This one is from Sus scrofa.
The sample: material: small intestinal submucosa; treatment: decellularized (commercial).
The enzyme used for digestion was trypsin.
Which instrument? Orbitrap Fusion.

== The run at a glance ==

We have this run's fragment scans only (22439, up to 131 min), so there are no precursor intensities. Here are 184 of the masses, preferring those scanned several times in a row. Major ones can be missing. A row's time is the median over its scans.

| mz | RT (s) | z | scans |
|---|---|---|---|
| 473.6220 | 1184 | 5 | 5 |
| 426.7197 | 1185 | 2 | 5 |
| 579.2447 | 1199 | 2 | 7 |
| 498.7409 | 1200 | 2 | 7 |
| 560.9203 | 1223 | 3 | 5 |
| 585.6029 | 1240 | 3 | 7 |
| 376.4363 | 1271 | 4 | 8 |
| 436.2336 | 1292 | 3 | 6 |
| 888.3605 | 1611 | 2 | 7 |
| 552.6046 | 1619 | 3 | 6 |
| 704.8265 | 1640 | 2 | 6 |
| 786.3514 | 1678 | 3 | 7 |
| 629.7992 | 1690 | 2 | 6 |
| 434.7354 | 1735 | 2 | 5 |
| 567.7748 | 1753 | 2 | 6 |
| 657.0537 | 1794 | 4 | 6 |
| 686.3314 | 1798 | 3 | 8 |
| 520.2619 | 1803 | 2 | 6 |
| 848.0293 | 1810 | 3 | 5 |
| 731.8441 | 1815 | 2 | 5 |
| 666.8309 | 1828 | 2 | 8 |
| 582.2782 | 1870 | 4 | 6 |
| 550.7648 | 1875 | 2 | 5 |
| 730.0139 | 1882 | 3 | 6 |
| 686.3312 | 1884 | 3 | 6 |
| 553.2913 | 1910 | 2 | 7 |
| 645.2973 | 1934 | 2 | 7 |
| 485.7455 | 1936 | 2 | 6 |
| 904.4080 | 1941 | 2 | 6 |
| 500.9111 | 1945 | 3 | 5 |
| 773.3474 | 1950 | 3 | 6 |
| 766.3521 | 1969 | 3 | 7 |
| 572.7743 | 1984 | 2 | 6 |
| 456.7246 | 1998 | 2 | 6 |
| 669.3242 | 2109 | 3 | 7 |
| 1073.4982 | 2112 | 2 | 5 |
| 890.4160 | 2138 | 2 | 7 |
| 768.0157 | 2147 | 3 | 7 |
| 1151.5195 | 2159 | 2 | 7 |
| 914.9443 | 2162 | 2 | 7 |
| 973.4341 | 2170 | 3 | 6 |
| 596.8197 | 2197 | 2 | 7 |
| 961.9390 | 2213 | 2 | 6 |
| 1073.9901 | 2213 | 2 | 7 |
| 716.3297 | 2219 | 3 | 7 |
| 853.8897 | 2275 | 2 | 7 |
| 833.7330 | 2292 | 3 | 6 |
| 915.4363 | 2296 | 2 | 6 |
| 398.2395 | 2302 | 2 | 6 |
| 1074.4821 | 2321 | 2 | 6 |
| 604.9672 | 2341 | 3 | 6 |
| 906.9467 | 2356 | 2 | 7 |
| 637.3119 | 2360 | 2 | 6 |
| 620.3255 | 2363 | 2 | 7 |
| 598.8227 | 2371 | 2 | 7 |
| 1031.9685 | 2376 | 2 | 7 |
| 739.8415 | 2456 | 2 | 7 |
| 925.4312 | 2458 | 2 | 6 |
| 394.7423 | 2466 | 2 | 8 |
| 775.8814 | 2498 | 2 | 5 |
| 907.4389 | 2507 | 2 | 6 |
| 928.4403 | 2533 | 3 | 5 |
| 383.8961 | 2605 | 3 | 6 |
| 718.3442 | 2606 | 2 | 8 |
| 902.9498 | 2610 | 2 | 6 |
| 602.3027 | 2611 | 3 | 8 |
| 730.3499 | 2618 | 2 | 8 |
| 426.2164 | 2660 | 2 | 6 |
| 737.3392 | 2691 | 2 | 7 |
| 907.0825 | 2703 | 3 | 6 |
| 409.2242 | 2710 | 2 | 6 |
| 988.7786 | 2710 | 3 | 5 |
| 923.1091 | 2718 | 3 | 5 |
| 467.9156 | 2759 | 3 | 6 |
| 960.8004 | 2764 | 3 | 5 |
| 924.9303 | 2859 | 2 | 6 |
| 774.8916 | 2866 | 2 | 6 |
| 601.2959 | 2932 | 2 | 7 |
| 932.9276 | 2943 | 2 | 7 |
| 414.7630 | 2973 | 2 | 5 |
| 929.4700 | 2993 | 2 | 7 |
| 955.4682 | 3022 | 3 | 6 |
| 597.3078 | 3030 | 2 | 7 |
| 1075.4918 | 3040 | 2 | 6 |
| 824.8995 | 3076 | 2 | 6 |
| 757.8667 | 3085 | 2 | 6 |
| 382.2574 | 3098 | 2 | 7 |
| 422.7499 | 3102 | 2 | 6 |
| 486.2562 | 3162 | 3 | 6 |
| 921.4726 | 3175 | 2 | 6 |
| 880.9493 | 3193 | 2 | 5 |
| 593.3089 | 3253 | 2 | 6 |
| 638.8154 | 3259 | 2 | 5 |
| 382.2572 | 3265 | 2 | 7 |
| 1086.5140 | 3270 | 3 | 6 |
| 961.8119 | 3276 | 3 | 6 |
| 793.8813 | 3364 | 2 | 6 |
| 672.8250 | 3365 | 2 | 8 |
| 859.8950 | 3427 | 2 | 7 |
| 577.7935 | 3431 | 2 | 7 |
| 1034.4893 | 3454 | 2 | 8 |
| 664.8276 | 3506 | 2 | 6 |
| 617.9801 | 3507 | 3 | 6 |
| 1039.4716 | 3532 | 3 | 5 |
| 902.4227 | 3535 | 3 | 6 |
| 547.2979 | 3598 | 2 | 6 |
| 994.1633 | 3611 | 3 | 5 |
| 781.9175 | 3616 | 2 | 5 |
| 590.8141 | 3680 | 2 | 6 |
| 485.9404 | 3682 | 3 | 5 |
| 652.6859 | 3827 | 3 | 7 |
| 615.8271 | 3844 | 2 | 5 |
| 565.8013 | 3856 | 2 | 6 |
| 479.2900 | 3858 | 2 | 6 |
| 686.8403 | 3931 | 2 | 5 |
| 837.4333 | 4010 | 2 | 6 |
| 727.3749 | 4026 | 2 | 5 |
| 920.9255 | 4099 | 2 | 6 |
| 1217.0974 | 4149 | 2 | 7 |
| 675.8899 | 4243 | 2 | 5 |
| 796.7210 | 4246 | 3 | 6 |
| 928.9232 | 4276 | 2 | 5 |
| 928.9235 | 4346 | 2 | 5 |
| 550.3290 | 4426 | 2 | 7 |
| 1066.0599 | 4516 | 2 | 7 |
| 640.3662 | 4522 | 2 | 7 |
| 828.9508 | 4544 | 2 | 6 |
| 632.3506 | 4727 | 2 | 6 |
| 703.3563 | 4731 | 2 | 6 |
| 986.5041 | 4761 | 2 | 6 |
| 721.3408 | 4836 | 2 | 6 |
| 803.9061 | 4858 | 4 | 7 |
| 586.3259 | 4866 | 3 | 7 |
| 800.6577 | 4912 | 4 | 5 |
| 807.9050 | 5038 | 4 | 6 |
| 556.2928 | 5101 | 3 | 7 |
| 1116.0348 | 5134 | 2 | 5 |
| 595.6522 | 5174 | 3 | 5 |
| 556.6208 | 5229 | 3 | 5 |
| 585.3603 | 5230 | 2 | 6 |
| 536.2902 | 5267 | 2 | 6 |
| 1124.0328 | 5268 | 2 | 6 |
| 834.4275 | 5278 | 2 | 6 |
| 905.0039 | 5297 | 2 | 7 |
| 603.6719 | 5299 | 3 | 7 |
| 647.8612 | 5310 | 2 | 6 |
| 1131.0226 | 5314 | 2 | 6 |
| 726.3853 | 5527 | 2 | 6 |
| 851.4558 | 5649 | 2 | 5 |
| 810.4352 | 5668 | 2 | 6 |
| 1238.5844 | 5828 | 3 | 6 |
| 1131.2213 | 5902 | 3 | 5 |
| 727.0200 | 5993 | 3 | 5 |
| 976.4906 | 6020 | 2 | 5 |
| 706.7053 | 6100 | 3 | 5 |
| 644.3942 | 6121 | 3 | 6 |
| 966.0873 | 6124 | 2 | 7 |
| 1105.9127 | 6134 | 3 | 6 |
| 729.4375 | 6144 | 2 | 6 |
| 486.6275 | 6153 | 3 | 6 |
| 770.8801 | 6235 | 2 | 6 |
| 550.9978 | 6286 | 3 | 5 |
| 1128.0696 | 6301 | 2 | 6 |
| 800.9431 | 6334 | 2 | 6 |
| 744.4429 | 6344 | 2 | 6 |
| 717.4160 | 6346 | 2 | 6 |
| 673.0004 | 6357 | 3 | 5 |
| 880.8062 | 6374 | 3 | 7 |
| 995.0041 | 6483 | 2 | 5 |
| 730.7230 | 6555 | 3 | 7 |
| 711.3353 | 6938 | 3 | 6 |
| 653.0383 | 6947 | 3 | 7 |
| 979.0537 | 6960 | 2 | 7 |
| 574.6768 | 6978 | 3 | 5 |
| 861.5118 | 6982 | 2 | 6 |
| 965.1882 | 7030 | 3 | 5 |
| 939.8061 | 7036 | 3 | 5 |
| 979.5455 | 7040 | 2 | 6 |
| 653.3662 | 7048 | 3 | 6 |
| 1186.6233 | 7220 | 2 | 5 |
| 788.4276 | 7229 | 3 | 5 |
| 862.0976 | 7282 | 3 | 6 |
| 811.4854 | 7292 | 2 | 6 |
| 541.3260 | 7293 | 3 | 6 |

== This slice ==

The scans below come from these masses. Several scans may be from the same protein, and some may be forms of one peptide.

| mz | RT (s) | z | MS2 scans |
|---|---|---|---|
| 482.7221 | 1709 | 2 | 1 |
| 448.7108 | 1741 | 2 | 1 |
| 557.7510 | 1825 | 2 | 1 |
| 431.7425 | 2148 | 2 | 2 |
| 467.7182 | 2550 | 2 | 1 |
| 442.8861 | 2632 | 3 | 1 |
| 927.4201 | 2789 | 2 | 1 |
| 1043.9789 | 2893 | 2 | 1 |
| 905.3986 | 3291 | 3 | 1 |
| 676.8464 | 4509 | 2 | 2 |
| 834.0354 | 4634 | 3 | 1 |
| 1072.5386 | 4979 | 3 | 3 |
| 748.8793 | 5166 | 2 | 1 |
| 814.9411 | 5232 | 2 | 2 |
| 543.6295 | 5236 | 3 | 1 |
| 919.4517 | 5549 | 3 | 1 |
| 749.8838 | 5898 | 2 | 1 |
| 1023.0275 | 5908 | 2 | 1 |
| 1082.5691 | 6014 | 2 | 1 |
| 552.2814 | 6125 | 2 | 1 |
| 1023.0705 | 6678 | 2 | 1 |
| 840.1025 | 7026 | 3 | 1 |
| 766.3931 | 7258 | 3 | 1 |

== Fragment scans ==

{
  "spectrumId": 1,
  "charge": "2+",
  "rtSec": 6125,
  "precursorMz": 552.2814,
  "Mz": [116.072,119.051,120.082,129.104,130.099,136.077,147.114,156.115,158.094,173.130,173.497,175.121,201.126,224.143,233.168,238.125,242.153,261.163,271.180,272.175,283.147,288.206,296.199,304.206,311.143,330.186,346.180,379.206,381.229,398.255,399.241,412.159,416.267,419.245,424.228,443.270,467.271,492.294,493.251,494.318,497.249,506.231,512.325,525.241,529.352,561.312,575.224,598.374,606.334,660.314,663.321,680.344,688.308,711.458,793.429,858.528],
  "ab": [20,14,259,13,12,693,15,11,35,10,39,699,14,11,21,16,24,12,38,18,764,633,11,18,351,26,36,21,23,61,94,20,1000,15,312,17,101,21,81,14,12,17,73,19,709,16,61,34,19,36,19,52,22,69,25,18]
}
Proposed sequence: YFLC[+47.9847]LQLR (strong, 90%)
Matched peaks: {"416.27": "y(3)", "283.15": "a(2)", "529.35": "y(4)", "175.12": "y(1)", "136.08": "imm Y", "288.21": "y(2)", "311.14": "b(2)", "424.23": "b(3)", "120.08": "imm F", "399.24": "y(3)-17", "512.33": "y(4)-17", "398.26": "y(3)-18", "575.22": "b(4)", "680.34": "y(5)", "271.18": "y(2)-17", "660.31": "a(5)", "158.09": "y(1)-17", "793.43": "y(6)", "242.15": "LQ internal", "688.31": "b(5)", "233.17": "FL-28 internal", "412.16": "FLC[+47.9847] internal", "663.32": "y(5)-17", "525.24": "FLC[+47.9847]L internal", "506.23": "LC[+47.9847]LQ internal", "261.16": "FL internal"}

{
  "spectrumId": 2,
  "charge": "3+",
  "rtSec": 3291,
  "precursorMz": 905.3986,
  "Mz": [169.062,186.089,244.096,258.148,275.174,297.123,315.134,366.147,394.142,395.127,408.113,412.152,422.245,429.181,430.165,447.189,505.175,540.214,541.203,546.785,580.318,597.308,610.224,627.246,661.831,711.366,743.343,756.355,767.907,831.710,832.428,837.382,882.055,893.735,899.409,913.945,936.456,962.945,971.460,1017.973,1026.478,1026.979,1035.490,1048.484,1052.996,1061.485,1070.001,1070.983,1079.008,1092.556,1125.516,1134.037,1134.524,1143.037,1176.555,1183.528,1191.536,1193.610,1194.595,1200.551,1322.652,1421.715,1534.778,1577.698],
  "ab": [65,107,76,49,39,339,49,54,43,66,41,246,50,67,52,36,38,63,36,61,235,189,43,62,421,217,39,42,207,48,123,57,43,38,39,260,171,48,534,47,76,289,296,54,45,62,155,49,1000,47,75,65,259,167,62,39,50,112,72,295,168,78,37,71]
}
Proposed sequence: EGQDQSQDM[+31.9898]ELVETRPSGDGTFQK (strong, 90%)
Matched peaks: {"1079.01": "y(19)^2", "971.46": "y(17)^2", "661.83": "y(12)^2", "297.12": "b(3)-18", "1035.49": "y(18)^2", "1200.55": "y(21)^2", "1026.98": "y(18)-17^2", "913.95": "y(16)^2", "1134.52": "y(20)-17^2", "412.15": "b(4)-18", "580.32": "y(5)", "711.37": "y(13)^2", "767.91": "y(14)^2", "597.31": "y(11)^2", "936.46": "y(9)", "1322.65": "y(12)", "1143.04": "y(20)^2", "1070.00": "y(19)-18^2", "832.43": "y(15)^2", "1193.61": "y(11)", "186.09": "GQ internal", "1421.72": "y(13)", "1026.48": "y(18)-18^2", "244.10": "QD internal", "429.18": "GQDQ internal", "169.06": "b(2)-18", "1134.04": "y(20)-18^2", "540.21": "b(5)-18", "627.25": "b(6)-18", "546.79": "y(10)^2", "430.17": "b(4)", "1191.54": "y(21)-18^2", "422.25": "y(3)", "258.15": "y(2)-17", "315.13": "b(3)", "962.95": "y(17)-17^2", "1092.56": "y(10)", "408.11": "DM[+31.9898]E internal", "275.17": "y(2)", "899.41": "prec-18^3"}

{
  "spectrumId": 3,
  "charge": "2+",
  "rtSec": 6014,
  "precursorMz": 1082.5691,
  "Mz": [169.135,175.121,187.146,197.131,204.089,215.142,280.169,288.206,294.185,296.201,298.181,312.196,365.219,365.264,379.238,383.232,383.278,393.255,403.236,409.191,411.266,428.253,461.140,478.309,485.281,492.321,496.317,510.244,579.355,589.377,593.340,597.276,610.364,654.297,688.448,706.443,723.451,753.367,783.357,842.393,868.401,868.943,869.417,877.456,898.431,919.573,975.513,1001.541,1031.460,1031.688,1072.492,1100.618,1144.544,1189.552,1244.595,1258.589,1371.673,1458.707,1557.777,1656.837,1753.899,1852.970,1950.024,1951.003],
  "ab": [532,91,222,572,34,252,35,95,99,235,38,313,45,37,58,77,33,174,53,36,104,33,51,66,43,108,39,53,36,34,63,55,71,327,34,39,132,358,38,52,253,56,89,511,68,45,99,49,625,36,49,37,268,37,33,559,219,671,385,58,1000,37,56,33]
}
Proposed sequence: TLPVPVVSLNIYDVGSTAM[+31.9898]R (strong, 90%)
Matched peaks: {"1753.90": "y(16)", "1458.71": "y(13)", "1031.46": "y(9)", "197.13": "b(2)-18", "1258.59": "y(11)", "877.46": "y(16)^2", "1557.78": "y(14)", "753.37": "y(7)", "654.30": "y(6)", "312.20": "b(3)", "1144.54": "y(10)", "868.40": "y(8)", "215.14": "b(2)", "296.20": "VPV internal", "187.15": "a(2)", "1371.67": "y(12)", "393.26": "b(4)-18", "492.32": "PVPVV internal", "411.27": "b(4)", "294.19": "b(3)-18", "975.51": "y(18)^2", "175.12": "y(1)", "383.23": "PVVS internal", "610.36": "PVVSLN internal", "1656.84": "y(15)", "868.94": "y(16)-17^2", "1950.02": "y(18)", "597.28": "y(5)", "510.24": "y(4)", "496.32": "PVVSL internal", "1852.97": "y(17)", "579.36": "PVPVVS internal", "409.19": "y(3)", "589.38": "b(6)-18", "688.45": "b(7)-18", "428.25": "SLNI internal"}

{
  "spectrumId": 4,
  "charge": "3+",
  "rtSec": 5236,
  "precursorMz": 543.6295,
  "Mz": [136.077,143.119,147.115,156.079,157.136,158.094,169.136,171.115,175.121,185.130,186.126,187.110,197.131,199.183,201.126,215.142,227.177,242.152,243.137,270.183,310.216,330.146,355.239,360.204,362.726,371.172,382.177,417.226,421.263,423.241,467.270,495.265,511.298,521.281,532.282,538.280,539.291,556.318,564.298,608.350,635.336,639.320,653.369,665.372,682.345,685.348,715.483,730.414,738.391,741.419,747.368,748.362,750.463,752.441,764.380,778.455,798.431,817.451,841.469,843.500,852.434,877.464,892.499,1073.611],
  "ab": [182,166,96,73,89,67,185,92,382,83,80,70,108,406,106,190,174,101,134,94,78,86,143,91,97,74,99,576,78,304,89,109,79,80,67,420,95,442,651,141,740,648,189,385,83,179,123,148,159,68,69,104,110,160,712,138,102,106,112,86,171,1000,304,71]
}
Proposed sequence: LLQSNPVLEAFGNAR (very strong, 99%)
Matched peaks: {"877.46": "y(8)", "635.34": "y(6)", "764.38": "y(7)", "564.30": "y(5)", "417.23": "y(4)", "556.32": "b(5)", "199.18": "a(2)", "175.12": "y(1)", "215.14": "LE-28 internal", "653.37": "b(6)", "169.14": "PV-28 internal", "227.18": "b(2)", "752.44": "b(7)", "355.24": "b(3)", "243.14": "LE internal", "197.13": "PV internal", "242.15": "LQ internal", "539.29": "b(5)-17", "360.20": "y(3)", "330.15": "QSN internal", "310.22": "PVL internal", "158.09": "y(1)-17"}

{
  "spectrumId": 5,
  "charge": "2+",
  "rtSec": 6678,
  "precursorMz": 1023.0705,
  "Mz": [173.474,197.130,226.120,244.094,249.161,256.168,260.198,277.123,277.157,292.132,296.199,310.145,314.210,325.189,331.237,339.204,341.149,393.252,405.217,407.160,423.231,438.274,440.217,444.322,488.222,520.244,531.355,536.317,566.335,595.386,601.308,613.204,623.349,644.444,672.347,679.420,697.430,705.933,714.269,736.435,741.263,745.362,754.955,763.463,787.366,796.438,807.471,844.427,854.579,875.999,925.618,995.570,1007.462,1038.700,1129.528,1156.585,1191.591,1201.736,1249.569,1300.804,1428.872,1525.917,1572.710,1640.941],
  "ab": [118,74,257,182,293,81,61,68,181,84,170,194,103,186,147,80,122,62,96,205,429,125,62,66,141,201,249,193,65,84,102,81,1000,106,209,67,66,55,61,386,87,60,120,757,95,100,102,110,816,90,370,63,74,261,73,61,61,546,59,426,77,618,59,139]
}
Proposed sequence: IYQDPQVM[+31.9898]LAPLISIALK (strong, 90%)
Matched peaks: {"854.58": "y(8)", "763.46": "y(14)^2", "1525.92": "y(14)", "1201.74": "y(11)", "1300.80": "y(12)", "925.62": "y(9)", "249.16": "a(2)", "1038.70": "y(10)", "226.12": "PQ internal", "531.36": "y(5)", "672.35": "PQVM[+31.9898]LA internal", "407.16": "YQD internal", "520.24": "b(4)", "325.19": "PQV internal", "244.09": "QD internal", "277.16": "b(2)", "331.24": "y(3)", "488.22": "PQVM[+31.9898] internal", "1640.94": "y(15)", "341.15": "QDP internal", "754.96": "y(14)-17^2", "844.43": "b(7)", "644.44": "y(6)", "314.21": "y(3)-17", "601.31": "PQVM[+31.9898]L internal", "405.22": "b(3)", "876.00": "y(16)-18^2", "595.39": "PLISIA internal", "292.13": "YQ internal", "1428.87": "y(13)", "1007.46": "b(8)", "277.12": "M[+31.9898]L internal", "444.32": "y(4)", "440.22": "DPQV internal", "1191.59": "b(10)", "260.20": "y(2)", "745.36": "b(6)", "705.93": "y(13)-18^2"}

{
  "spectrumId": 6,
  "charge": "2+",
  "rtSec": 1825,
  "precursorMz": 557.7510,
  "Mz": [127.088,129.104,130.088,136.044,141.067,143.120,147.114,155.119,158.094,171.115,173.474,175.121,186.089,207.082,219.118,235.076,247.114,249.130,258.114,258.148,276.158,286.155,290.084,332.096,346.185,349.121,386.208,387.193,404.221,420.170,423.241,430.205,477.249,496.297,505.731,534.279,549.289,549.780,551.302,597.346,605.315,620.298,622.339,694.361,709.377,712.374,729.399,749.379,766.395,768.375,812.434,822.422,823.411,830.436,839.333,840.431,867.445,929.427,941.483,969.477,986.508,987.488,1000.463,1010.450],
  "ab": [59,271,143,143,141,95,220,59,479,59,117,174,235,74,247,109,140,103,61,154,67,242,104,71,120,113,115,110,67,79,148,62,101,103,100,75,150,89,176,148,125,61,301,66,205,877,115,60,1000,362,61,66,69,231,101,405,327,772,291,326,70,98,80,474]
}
Proposed sequence: NAM[+31.9898]GSAQTFR (strong, 90%)
Matched peaks: {"766.40": "y(7)", "929.43": "y(8)", "158.09": "a(2)", "622.34": "y(5)", "186.09": "b(2)", "709.38": "y(6)", "551.30": "y(4)", "175.12": "y(1)", "423.24": "y(3)", "605.32": "y(5)-17", "346.19": "y(6)-18^2", "349.12": "b(3)", "1000.46": "y(9)", "534.28": "y(4)-17", "332.10": "b(3)-17"}

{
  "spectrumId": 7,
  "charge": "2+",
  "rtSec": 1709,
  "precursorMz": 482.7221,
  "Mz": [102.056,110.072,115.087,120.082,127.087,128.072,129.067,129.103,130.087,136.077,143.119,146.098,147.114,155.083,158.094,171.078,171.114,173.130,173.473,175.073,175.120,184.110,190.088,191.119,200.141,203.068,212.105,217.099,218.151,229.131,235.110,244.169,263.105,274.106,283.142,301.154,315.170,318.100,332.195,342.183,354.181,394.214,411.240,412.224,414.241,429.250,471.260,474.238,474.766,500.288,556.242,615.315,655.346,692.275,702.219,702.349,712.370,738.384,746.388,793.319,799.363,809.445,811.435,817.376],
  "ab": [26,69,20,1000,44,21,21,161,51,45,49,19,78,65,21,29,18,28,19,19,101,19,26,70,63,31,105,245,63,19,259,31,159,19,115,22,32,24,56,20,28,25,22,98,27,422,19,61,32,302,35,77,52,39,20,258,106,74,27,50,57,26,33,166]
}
Proposed sequence: FDSDAPNAK (very strong, 99%)
Matched peaks: {"120.08": "imm F", "429.25": "y(4)", "500.29": "y(5)", "235.11": "a(2)", "702.35": "y(7)", "817.38": "y(8)", "129.10": "y(1)-18", "263.11": "b(2)", "283.14": "APN internal", "212.11": "PN internal", "412.22": "y(4)-17", "147.11": "y(1)", "615.32": "y(6)", "218.15": "y(2)", "200.14": "y(2)-18", "799.36": "y(8)-18", "332.20": "y(3)", "130.09": "y(1)-17", "315.17": "y(3)-17", "203.07": "DS internal", "354.18": "APNA internal", "411.24": "y(4)-18", "175.07": "DS-28 internal", "274.11": "SDA internal", "184.11": "PN-28 internal"}

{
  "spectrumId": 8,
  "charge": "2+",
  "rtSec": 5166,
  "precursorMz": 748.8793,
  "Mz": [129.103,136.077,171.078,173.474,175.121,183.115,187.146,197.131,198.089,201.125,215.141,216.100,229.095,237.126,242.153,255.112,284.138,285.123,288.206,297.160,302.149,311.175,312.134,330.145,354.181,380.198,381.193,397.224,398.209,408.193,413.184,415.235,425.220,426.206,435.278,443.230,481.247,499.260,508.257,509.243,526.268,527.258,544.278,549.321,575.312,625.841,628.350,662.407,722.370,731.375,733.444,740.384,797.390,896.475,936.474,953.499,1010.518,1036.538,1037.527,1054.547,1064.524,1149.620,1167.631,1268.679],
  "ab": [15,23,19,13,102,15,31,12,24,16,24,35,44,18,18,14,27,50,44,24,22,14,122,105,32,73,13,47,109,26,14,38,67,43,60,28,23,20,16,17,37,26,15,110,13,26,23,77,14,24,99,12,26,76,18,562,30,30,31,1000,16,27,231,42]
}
Proposed sequence: GGNTLTGM[+31.9898]ALNFIR (strong, 90%)
Matched peaks: {"1054.55": "y(9)", "953.50": "y(8)", "1167.63": "y(10)", "312.13": "b(4)-18", "549.32": "y(4)", "330.15": "b(4)", "175.12": "y(1)", "733.44": "y(6)", "662.41": "y(5)", "896.48": "y(7)", "425.22": "b(5)-18", "435.28": "y(3)", "229.10": "b(3)", "288.21": "y(2)", "426.21": "b(5)-17", "1268.68": "y(11)", "415.24": "a(5)", "526.27": "b(6)-18", "216.10": "NT internal", "187.15": "TL-28 internal", "1037.53": "y(9)-17", "1036.54": "y(9)-18", "443.23": "b(5)", "1149.62": "y(10)-18", "527.26": "b(6)-17", "625.84": "y(11)-18^2", "215.14": "TL internal", "198.09": "NT-18 internal", "302.15": "a(4)", "936.47": "y(8)-17", "544.28": "b(6)", "575.31": "y(10)-18^2", "197.13": "TL-18 internal"}

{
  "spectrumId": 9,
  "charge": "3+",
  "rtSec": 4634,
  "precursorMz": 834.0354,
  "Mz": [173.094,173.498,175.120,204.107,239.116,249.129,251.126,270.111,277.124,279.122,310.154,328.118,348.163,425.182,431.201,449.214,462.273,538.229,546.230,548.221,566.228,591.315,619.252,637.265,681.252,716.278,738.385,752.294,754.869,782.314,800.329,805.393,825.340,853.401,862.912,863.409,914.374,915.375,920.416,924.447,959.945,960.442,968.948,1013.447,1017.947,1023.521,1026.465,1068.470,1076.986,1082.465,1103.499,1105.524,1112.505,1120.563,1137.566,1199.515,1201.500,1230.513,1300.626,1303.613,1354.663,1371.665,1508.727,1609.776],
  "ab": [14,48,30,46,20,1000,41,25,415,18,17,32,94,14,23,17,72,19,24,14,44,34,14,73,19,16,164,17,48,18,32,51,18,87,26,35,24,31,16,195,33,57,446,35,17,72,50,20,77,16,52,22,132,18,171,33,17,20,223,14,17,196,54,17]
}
Proposed sequence: unidentified

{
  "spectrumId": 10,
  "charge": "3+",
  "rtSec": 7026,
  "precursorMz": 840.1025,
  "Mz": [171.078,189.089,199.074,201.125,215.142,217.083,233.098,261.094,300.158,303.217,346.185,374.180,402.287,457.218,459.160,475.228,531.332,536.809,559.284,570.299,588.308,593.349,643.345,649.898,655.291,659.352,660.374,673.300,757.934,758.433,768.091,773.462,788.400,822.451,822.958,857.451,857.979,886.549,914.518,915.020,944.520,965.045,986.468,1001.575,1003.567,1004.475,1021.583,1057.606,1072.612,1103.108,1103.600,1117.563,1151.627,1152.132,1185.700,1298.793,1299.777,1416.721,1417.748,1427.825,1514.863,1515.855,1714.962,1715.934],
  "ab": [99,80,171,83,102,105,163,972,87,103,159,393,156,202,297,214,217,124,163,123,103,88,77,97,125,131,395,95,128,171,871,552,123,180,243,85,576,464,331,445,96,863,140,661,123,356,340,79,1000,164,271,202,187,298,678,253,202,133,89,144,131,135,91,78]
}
Proposed sequence: ESPM[+31.9898]ITLAESELLADILEEVRK (strong, 90%)
Matched peaks: {"1072.61": "y(9)", "261.09": "PM[+31.9898] internal", "768.09": "y(20)^3", "965.05": "y(17)^2", "1185.70": "y(10)", "1001.58": "y(8)", "857.98": "y(15)^2", "773.46": "y(6)", "886.55": "y(7)", "915.02": "y(16)^2 iso1", "660.37": "y(5)", "374.18": "PM[+31.9898]I internal", "1004.48": "b(9)", "1021.58": "y(18)^2", "914.52": "y(16)^2", "1152.13": "y(20)^2 iso1", "459.16": "b(4)-18", "1103.60": "y(19)^2 iso1", "1298.79": "y(11)", "822.96": "y(14)^2 iso1", "531.33": "y(4)", "475.23": "PM[+31.9898]IT internal", "1151.63": "y(20)^2", "822.45": "y(14)^2", "199.07": "b(2)-18", "758.43": "y(13)^2 iso1", "1103.11": "y(19)^2", "233.10": "PM[+31.9898]-28 internal", "402.29": "y(3)", "1427.83": "y(12)", "986.47": "b(9)-18", "1515.86": "y(13) iso1", "659.35": "PM[+31.9898]ITLA internal", "1514.86": "y(13)", "757.93": "y(13)^2", "536.81": "y(9)^2", "217.08": "b(2)", "303.22": "y(2)", "215.14": "IT internal", "649.90": "y(11)^2", "673.30": "b(6)-18", "1714.96": "y(15)", "593.35": "y(10)^2", "300.16": "LAD internal", "189.09": "a(2)", "643.35": "y(5)-17"}

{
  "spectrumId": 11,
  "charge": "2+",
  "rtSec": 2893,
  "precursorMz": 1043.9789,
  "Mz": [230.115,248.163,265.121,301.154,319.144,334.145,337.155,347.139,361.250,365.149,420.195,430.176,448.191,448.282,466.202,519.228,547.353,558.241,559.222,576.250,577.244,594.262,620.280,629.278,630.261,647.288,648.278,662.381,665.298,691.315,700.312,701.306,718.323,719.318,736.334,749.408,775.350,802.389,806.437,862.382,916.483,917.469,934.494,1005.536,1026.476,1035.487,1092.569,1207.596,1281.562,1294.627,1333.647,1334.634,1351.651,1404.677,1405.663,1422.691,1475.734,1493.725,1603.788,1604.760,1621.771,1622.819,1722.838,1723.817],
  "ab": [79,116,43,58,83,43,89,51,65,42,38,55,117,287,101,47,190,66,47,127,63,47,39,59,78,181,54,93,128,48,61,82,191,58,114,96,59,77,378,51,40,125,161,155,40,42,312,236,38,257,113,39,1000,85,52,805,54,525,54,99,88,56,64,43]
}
Proposed sequence: GGSYTQAAGSDSAQGSDVSLTK (very strong, 99%)
Matched peaks: {"1351.65": "y(14)", "1422.69": "y(15)", "1493.73": "y(16)", "806.44": "y(8)", "1092.57": "y(11)", "448.28": "y(4)", "1294.63": "y(13)", "1207.60": "y(12)", "718.32": "b(8)-18", "547.35": "y(5)", "647.29": "b(7)-18", "934.49": "y(9)", "1005.54": "y(10)", "665.30": "b(7)", "576.25": "b(6)-18", "917.47": "y(9)-17", "448.19": "b(5)-18", "248.16": "y(2)", "736.33": "b(8)", "1333.65": "y(14)-18", "466.20": "b(5)", "1604.76": "y(17)-17", "749.41": "y(7)", "662.38": "y(6)", "337.16": "a(4)", "1621.77": "y(17)", "1404.68": "y(15)-18", "230.12": "TQ internal", "802.39": "y(17)-18^2", "361.25": "y(3)", "1722.84": "y(18)", "775.35": "b(9)-18", "301.15": "TQA internal", "1603.79": "y(17)-18", "648.28": "b(7)-17", "1405.66": "y(15)-17", "862.38": "b(10)-18", "347.14": "b(4)-18", "594.26": "b(6)", "265.12": "YT internal", "1035.49": "prec-17^2", "365.15": "b(4)", "916.48": "y(9)-18", "1334.63": "y(14)-17", "1281.56": "b(14)"}

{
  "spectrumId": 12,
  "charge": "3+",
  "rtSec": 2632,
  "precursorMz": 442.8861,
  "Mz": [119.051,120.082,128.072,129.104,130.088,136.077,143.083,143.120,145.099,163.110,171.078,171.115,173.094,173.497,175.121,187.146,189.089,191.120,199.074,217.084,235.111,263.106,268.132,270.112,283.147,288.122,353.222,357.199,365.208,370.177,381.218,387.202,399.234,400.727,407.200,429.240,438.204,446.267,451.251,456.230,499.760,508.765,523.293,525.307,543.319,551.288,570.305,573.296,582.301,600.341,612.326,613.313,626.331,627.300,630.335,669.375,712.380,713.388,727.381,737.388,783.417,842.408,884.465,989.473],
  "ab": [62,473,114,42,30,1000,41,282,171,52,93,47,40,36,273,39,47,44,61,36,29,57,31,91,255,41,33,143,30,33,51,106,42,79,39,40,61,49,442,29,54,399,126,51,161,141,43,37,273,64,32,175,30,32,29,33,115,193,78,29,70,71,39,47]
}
Proposed sequence: YFDTAVSRPDR (very strong, 99%)
Matched peaks: {"136.08": "imm Y", "120.08": "imm F", "451.25": "y(8)^2", "508.77": "y(9)^2", "143.12": "AV-28 internal", "582.30": "y(10)^2", "175.12": "y(1)", "283.15": "a(2)", "613.31": "y(5)-17", "145.10": "TA-28 internal", "712.38": "y(6)-17", "387.20": "y(3)", "270.11": "DTA-18 internal", "400.73": "y(7)^2", "783.42": "y(7)-17", "199.07": "DT-18 internal", "263.11": "FD internal", "499.76": "y(9)-18^2", "171.12": "AV internal", "189.09": "DT-28 internal", "288.12": "DTA internal", "173.09": "TA internal", "884.47": "y(8)-17", "573.30": "y(10)-18^2", "217.08": "DT internal", "370.18": "y(3)-17", "612.33": "y(5)-18", "365.21": "y(6)^2", "630.34": "y(5)", "235.11": "FD-28 internal"}

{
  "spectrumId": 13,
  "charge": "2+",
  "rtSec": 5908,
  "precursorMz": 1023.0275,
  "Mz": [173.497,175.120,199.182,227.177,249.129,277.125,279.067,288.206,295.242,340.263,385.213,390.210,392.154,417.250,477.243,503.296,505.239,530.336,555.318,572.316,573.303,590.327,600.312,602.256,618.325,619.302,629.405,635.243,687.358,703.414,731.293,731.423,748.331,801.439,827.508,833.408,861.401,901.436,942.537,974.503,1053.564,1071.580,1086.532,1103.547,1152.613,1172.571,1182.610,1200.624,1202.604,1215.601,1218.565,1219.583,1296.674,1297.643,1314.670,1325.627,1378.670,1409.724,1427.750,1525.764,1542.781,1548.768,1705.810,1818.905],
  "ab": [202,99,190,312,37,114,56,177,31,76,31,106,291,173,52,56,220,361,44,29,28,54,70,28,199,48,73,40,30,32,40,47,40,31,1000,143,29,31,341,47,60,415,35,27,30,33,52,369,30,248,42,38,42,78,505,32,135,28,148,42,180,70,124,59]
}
Proposed sequence: ILLM[+31.9898]DLNEEDPTVLELR (strong, 90%)
Matched peaks: {"827.51": "y(7)", "1314.67": "y(11)", "1071.58": "y(9)", "1200.62": "y(10)", "530.34": "y(4)", "942.54": "y(8)", "227.18": "b(2)", "392.15": "LM[+31.9898]D internal", "505.24": "LLM[+31.9898]D internal", "618.33": "b(5)", "199.18": "a(2)", "1542.78": "y(13)", "288.21": "y(2)", "417.25": "y(3)", "1427.75": "y(12)", "1705.81": "y(14)", "277.13": "LM[+31.9898] internal", "390.21": "LLM[+31.9898] internal", "175.12": "y(1)", "1297.64": "y(11)-17", "340.26": "b(3)", "629.41": "y(5)", "600.31": "b(5)-18", "1053.56": "y(9)-18", "1818.91": "y(15)", "503.30": "b(4)", "279.07": "M[+31.9898]D internal", "590.33": "a(5)", "1182.61": "y(10)-18", "974.50": "b(8)", "1525.76": "y(13)-17", "1218.57": "b(10)", "249.13": "LM[+31.9898]-28 internal", "901.44": "y(15)-17^2", "1103.55": "b(9)"}

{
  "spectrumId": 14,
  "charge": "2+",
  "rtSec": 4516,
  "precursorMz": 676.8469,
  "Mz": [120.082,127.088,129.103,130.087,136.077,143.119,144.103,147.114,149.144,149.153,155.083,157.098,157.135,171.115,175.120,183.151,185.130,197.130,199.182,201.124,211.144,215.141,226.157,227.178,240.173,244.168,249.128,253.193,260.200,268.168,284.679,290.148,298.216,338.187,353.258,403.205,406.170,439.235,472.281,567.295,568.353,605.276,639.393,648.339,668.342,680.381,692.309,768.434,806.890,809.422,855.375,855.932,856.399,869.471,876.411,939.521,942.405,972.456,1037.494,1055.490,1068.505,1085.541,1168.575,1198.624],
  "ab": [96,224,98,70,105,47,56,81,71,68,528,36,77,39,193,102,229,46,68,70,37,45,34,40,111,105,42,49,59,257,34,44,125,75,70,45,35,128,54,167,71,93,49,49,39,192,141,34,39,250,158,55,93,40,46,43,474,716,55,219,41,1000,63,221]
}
Proposed sequence: GPILM[+31.9898]ELQTYR (strong, 90%)
Matched peaks: {"1085.54": "y(8)", "972.46": "y(7)", "155.08": "b(2)", "268.17": "b(3)", "809.42": "y(6)", "127.09": "a(2)", "1198.62": "y(9)", "175.12": "y(1)", "680.38": "y(5)", "567.30": "y(4)", "439.24": "y(3)", "240.17": "a(3)", "136.08": "imm Y", "183.15": "PI-28 internal", "338.19": "y(2)", "199.18": "IL-28 internal", "648.34": "y(10)^2", "1068.51": "y(8)-17", "227.18": "IL internal", "668.34": "prec-17^2", "211.14": "PI internal", "406.17": "LM[+31.9898]E internal"}

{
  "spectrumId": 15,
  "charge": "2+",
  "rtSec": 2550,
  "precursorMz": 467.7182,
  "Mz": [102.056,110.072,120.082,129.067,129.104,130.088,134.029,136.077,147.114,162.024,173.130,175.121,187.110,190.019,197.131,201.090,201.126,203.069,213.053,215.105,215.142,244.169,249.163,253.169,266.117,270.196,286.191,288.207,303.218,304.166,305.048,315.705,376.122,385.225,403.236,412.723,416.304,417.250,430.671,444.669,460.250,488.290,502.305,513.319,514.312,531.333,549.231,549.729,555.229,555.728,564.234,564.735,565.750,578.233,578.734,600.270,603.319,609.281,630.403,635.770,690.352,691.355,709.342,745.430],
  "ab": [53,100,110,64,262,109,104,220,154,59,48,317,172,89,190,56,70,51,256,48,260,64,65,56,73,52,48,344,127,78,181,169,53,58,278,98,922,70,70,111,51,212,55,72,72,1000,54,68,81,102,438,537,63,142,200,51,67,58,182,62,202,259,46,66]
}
Proposed sequence: [+27.9949]-C[+58.0055]DVDIRK (strong, 90%)
Matched peaks: {"531.33": "y(4)", "416.30": "y(3)", "129.10": "y(1)-18", "630.40": "y(5)", "305.05": "b(2)", "315.71": "y(5)^2", "147.11": "y(1)", "303.22": "y(2)", "130.09": "y(1)-17", "190.02": "b(1)", "513.32": "y(4)-18", "745.43": "y(6)", "162.02": "a(1)", "385.23": "DIR internal", "376.12": "a(3)", "286.19": "y(2)-17"}

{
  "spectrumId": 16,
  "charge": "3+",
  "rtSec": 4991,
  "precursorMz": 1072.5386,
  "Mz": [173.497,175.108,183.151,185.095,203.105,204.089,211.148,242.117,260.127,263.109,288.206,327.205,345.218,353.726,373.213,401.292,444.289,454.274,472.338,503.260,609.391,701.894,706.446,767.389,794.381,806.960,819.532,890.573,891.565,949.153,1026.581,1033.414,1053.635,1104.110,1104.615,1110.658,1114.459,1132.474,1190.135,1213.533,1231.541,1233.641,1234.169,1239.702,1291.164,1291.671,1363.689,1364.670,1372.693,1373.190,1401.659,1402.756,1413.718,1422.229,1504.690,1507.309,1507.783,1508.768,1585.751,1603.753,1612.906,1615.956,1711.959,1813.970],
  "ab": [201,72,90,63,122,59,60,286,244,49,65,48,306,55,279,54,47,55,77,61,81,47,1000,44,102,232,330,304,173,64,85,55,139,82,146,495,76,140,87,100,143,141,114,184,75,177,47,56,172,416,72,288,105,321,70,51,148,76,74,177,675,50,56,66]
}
Proposed sequence: no confident match

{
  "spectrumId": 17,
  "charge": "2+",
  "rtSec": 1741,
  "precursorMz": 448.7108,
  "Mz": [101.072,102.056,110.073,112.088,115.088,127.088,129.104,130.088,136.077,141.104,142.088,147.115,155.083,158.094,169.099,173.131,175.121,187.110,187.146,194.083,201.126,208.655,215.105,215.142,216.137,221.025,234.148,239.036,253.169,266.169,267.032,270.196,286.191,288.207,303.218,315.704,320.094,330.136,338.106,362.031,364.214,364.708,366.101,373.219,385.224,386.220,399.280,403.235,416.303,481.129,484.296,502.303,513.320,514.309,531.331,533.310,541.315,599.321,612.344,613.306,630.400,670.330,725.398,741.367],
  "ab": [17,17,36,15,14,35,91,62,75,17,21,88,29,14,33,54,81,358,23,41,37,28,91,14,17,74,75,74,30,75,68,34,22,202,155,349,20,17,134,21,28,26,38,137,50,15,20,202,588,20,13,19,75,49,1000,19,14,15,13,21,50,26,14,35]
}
Compared with scan 15, the neutral mass is about 38.01 Da lighter. Shared peaks include that scan's y(1), y(2), y(3), y(4), y(5) and y(5)^2. Moved by the same mass: scan 15's b(2) to 267.03.
Proposed sequence: C[+47.9847]DVDIRK (strong, 90%)
Matched peaks: {"531.33": "y(4)", "416.30": "y(3)", "187.11": "DV-28 internal", "315.70": "y(5)^2", "303.22": "y(2)", "373.22": "y(6)^2", "338.11": "a(3)", "129.10": "y(1)-18", "215.11": "DV internal", "147.12": "y(1)", "513.32": "y(4)-18", "266.17": "y(4)^2", "239.04": "a(2)", "267.03": "b(2)", "130.09": "y(1)-17", "385.22": "DIR internal", "630.40": "y(5)", "514.31": "y(4)-17", "366.10": "b(3)", "270.20": "IR internal", "364.21": "y(6)-18^2", "364.71": "y(6)-17^2", "286.19": "y(2)-17", "481.13": "b(4)", "399.28": "y(3)-17", "330.14": "DVD internal", "112.09": "imm R-17", "484.30": "VDIR internal"}

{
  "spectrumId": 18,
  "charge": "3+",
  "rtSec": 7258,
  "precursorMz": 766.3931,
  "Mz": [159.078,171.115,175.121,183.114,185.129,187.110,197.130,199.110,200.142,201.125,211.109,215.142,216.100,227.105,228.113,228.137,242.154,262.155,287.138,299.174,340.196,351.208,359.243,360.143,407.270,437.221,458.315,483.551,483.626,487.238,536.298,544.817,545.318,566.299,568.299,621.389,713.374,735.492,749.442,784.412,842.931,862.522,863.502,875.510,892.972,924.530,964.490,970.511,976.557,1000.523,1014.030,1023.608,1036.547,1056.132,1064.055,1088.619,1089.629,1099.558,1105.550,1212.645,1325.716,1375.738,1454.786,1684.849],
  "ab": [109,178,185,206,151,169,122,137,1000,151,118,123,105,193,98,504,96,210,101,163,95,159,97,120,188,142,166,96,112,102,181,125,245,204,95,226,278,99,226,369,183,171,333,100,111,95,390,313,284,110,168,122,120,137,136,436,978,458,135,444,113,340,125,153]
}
Proposed sequence: NLANTVTEEILEK[+58.0055]AFSQFGK (moderate, 75%)
Matched peaks: {"200.14": "a(2)", "228.14": "b(2)", "1099.56": "y(9)", "1212.65": "y(10)", "784.41": "y(7)", "970.51": "y(8)", "713.37": "y(6)", "566.30": "y(5)", "842.93": "y(14)^2", "187.11": "y(2)-17", "299.17": "b(3)", "351.21": "y(3)", "1684.85": "y(14)", "1454.79": "y(12)", "360.14": "TEE internal", "211.11": "b(2)-17", "1325.72": "y(11)", "287.14": "ANT internal"}

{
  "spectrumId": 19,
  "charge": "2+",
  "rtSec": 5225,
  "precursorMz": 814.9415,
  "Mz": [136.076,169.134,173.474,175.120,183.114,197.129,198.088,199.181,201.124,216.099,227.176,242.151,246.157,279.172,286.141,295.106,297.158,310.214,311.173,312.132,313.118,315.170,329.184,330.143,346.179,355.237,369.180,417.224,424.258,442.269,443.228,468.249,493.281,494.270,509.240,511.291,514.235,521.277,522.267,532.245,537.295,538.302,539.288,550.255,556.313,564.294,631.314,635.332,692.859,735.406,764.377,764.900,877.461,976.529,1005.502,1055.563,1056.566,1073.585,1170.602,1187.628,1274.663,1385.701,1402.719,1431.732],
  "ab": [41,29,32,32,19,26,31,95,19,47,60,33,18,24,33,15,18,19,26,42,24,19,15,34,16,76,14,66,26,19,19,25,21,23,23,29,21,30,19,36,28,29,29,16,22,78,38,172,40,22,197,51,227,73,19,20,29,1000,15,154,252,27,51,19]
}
Same neutral mass as scan 4, in a different charge state and at about the same time. Recurring here: that scan's b(3), b(5), y(1), y(4), y(5), y(6), y(7) and y(8).
Proposed sequence: LLQSNPVLEAFGNAR (very strong, 99%)
Matched peaks: {"1073.59": "y(10)", "1274.66": "y(12)", "877.46": "y(8)", "764.38": "y(7)", "635.33": "y(6)", "1187.63": "y(11)", "199.18": "a(2)", "564.29": "y(5)", "355.24": "b(3)", "976.53": "y(9)", "417.22": "y(4)", "227.18": "b(2)", "1402.72": "y(13)", "216.10": "QS internal", "312.13": "QSN-18 internal", "692.86": "y(13)-18^2", "330.14": "QSN internal", "242.15": "LQ internal", "175.12": "y(1)", "198.09": "QS-18 internal", "539.29": "b(5)-17", "538.30": "b(5)-18", "169.13": "PV-28 internal", "1056.57": "y(10)-17", "537.30": "y(10)^2", "1385.70": "y(13)-17", "424.26": "b(4)-18", "197.13": "PV internal", "311.17": "NPV internal", "735.41": "b(7)-17", "556.31": "b(5)", "1055.56": "y(10)-18", "442.27": "b(4)", "310.21": "PVL internal", "443.23": "LQSN internal", "246.16": "y(2)", "1170.60": "y(11)-17", "329.18": "LQS internal"}

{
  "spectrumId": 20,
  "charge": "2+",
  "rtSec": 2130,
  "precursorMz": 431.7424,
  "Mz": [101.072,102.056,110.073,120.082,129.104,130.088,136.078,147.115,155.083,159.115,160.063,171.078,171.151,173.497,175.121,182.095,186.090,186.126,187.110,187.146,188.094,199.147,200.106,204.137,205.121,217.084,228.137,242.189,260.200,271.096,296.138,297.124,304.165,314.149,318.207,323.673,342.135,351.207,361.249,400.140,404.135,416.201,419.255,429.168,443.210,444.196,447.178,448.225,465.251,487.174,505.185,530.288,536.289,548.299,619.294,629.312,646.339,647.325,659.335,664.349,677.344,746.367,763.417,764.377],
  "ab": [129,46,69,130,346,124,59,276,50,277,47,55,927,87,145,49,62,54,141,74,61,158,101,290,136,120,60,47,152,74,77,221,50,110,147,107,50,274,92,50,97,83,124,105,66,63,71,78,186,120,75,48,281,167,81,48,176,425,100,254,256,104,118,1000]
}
Proposed sequence: VVQANFGK (very strong, 99%)
Matched peaks: {"171.15": "a(2)", "647.33": "y(6)-17", "129.10": "y(1)-18", "204.14": "y(2)", "536.29": "y(5)", "147.12": "y(1)", "351.21": "y(3)", "664.35": "y(6)", "465.25": "y(4)", "199.15": "b(2)", "187.11": "y(2)-17", "120.08": "imm F", "101.07": "imm Q", "130.09": "y(1)-17", "763.42": "y(7)", "314.15": "QAN internal", "448.23": "y(4)-17", "186.13": "y(2)-18"}

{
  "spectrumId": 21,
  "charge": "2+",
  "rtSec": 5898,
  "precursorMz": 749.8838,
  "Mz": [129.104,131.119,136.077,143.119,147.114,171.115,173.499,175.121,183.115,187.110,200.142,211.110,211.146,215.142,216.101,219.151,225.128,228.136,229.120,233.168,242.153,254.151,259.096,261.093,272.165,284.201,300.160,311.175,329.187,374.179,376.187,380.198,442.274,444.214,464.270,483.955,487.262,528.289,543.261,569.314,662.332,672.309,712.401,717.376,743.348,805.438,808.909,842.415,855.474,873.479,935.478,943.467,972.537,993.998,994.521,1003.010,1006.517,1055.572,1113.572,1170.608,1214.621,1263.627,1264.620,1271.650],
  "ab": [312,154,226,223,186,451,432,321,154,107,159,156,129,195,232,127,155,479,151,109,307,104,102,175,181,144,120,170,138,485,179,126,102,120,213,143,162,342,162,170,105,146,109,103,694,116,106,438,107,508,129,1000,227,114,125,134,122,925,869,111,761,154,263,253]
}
Proposed sequence: LNTDPM[+31.9898]LLQFFK (very weak, 35%)
Matched peaks: {"1055.57": "y(8)", "374.18": "PM[+31.9898]L internal", "228.14": "b(2)", "528.29": "y(8)^2", "129.10": "y(1)-18", "1271.65": "y(10)", "147.11": "y(1)", "569.31": "y(4)", "311.18": "b(3)-18", "487.26": "PM[+31.9898]LL internal", "200.14": "a(2)", "211.11": "b(2)-17", "329.19": "b(3)", "444.21": "b(4)", "1170.61": "y(9)"}

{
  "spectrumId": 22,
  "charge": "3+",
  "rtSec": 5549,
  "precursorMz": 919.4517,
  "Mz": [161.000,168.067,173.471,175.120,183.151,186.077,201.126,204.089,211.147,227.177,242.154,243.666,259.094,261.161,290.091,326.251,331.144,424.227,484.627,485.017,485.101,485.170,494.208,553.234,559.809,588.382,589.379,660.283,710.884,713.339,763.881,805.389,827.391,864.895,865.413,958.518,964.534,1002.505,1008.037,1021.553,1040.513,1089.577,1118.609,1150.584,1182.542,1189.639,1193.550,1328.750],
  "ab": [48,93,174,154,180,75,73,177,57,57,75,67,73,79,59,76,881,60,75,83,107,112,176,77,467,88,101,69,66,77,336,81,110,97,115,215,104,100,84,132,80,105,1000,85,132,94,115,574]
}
Proposed sequence: LFYAM[+15.9949]AGGPEEM[+15.9949]VPIPGNTNYAILR (very weak, 35%); LFYAM[+15.9949]AGGP[+15.9949]EEMVPIPGNTNYAILR (very weak, 5%)
Matched peaks for the leading candidate: {"1118.61": "y(10)", "1328.75": "y(12)", "559.81": "y(10)^2", "175.12": "y(1)", "1021.55": "y(9)", "1182.54": "b(11)", "827.39": "b(8)", "964.53": "y(8)", "261.16": "b(2)", "713.34": "b(6)", "424.23": "b(3)"}

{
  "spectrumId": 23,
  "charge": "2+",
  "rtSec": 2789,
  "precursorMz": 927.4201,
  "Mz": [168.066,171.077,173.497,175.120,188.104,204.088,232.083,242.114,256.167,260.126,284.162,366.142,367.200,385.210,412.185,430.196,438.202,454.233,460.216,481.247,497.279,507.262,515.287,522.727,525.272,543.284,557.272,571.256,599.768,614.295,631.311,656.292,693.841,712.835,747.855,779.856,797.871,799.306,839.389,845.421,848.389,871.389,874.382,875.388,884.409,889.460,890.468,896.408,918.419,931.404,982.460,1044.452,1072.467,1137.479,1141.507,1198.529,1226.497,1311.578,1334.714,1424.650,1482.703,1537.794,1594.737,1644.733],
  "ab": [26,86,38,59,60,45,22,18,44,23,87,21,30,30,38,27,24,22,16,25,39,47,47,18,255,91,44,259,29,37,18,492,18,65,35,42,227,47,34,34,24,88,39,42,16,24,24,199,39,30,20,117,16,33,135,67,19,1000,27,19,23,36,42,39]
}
Proposed sequence: TGTP[+15.9949]GLP[+15.9949]GPP[+15.9949]GP[+15.9949]M[+15.9949]GPP[+15.9949]GDR (moderate, 70%)
Matched peaks: {"1311.58": "y(13)", "656.29": "y(13)^2", "571.26": "y(11)^2", "525.27": "b(6)-18", "797.87": "y(16)^2", "1141.51": "y(11)", "1044.45": "y(10)", "543.28": "b(6)", "284.16": "P[+15.9949]GL internal", "171.08": "P[+15.9949]G internal", "1198.53": "y(12)", "712.84": "y(14)^2", "175.12": "y(1)", "515.29": "a(6)", "557.27": "y(5)", "875.39": "y(8) iso1", "1594.74": "y(16)", "874.38": "y(8)", "918.42": "prec-18^2", "412.19": "b(5)-18", "614.30": "y(6)", "839.39": "y(17)-18^2", "385.21": "TP[+15.9949]GL internal", "931.40": "y(9)", "599.77": "y(12)^2", "430.20": "b(5)", "438.20": "P[+15.9949]GPP[+15.9949]G internal", "848.39": "y(17)^2", "260.13": "b(3)", "454.23": "P[+15.9949]GLP[+15.9949]G internal", "1424.65": "y(14)", "242.11": "b(3)-18", "522.73": "y(10)^2", "460.22": "y(4)"}

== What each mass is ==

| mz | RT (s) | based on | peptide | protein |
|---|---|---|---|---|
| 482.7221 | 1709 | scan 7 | FDSDAPNAK | a variant or close relative of PC1 |
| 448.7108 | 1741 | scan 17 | C[+47.9847]DVDIRK | ACTB |
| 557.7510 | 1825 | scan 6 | NAM[+31.9898]GSAQTFR | PC1 |
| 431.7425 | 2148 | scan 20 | VVQANFGK | DHDH |
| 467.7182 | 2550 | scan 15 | [+27.9949]-C[+58.0055]DVDIRK | ACTB |
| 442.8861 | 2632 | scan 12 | YFDTAVSRPDR | PC1 |
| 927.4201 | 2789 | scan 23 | TGTP[+15.9949]GLP[+15.9949]GPP[+15.9949]GP[+15.9949]M[+15.9949]GPP[+15.9949]GDR (uncertain) | COL12A1, if the peptide is right |
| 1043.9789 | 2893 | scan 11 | GGSYTQAAGSDSAQGSDVSLTK | PC1 |
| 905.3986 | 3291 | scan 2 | EGQDQSQDM[+31.9898]ELVETRPSGDGTFQK | PC1 |
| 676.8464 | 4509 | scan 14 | GPILM[+31.9898]ELQTYR | PDHA1 |
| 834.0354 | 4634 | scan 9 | unknown | - |
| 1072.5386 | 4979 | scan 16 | unknown | - |
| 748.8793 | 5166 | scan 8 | GGNTLTGM[+31.9898]ALNFIR | COL12A1 |
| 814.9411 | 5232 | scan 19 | LLQSNPVLEAFGNAR | MYO1C |
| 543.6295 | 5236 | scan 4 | LLQSNPVLEAFGNAR | MYO1C |
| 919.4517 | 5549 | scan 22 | LFYAM[+15.9949]AGGPEEM[+15.9949]VPIPGNTNYAILR (only a guess) | COL12A1, if the peptide is right |
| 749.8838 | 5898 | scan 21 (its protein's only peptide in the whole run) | LNTDPM[+31.9898]LLQFFK (only a guess) | USP7, if the peptide is right (rests on one peptide) |
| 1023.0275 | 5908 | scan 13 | ILLM[+31.9898]DLNEEDPTVLELR | PON1 |
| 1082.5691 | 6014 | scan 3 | TLPVPVVSLNIYDVGSTAM[+31.9898]R | COL12A1 |
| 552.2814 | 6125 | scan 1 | YFLC[+47.9847]LQLR | EPB41L2 |
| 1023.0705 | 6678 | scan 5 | IYQDPQVM[+31.9898]LAPLISIALK | Phosphoglucomutase-1 (A0A480K2R3) |
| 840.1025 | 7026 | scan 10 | ESPM[+31.9898]ITLAESELLADILEEVRK | DHDH |
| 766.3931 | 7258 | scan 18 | NLANTVTEEILEK[+58.0055]AFSQFGK (uncertain) | SYNCRIP, if the peptide is right |

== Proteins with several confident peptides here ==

- Scans 2, 6, 7, 11 and 12: 5 peptides of MHC class I antigen (PC1, O19242) or of its close relatives.
- Scans 3 and 8: 2 peptides of Collagen alpha-1(XII) chain (COL12A1, A0A8D1QHX8). These scans cover residues 1274-1287 and 1473-1492 of its 3065 residues. Scans 22 and 23 may belong here too.
- Scans 10 and 20: 2 peptides of Trans-1,2-dihydrobenzene-1,2-diol dehydrogenase (DHDH, Q9TV69). These scans cover residues 149-156 and 303-324 of its 335 residues.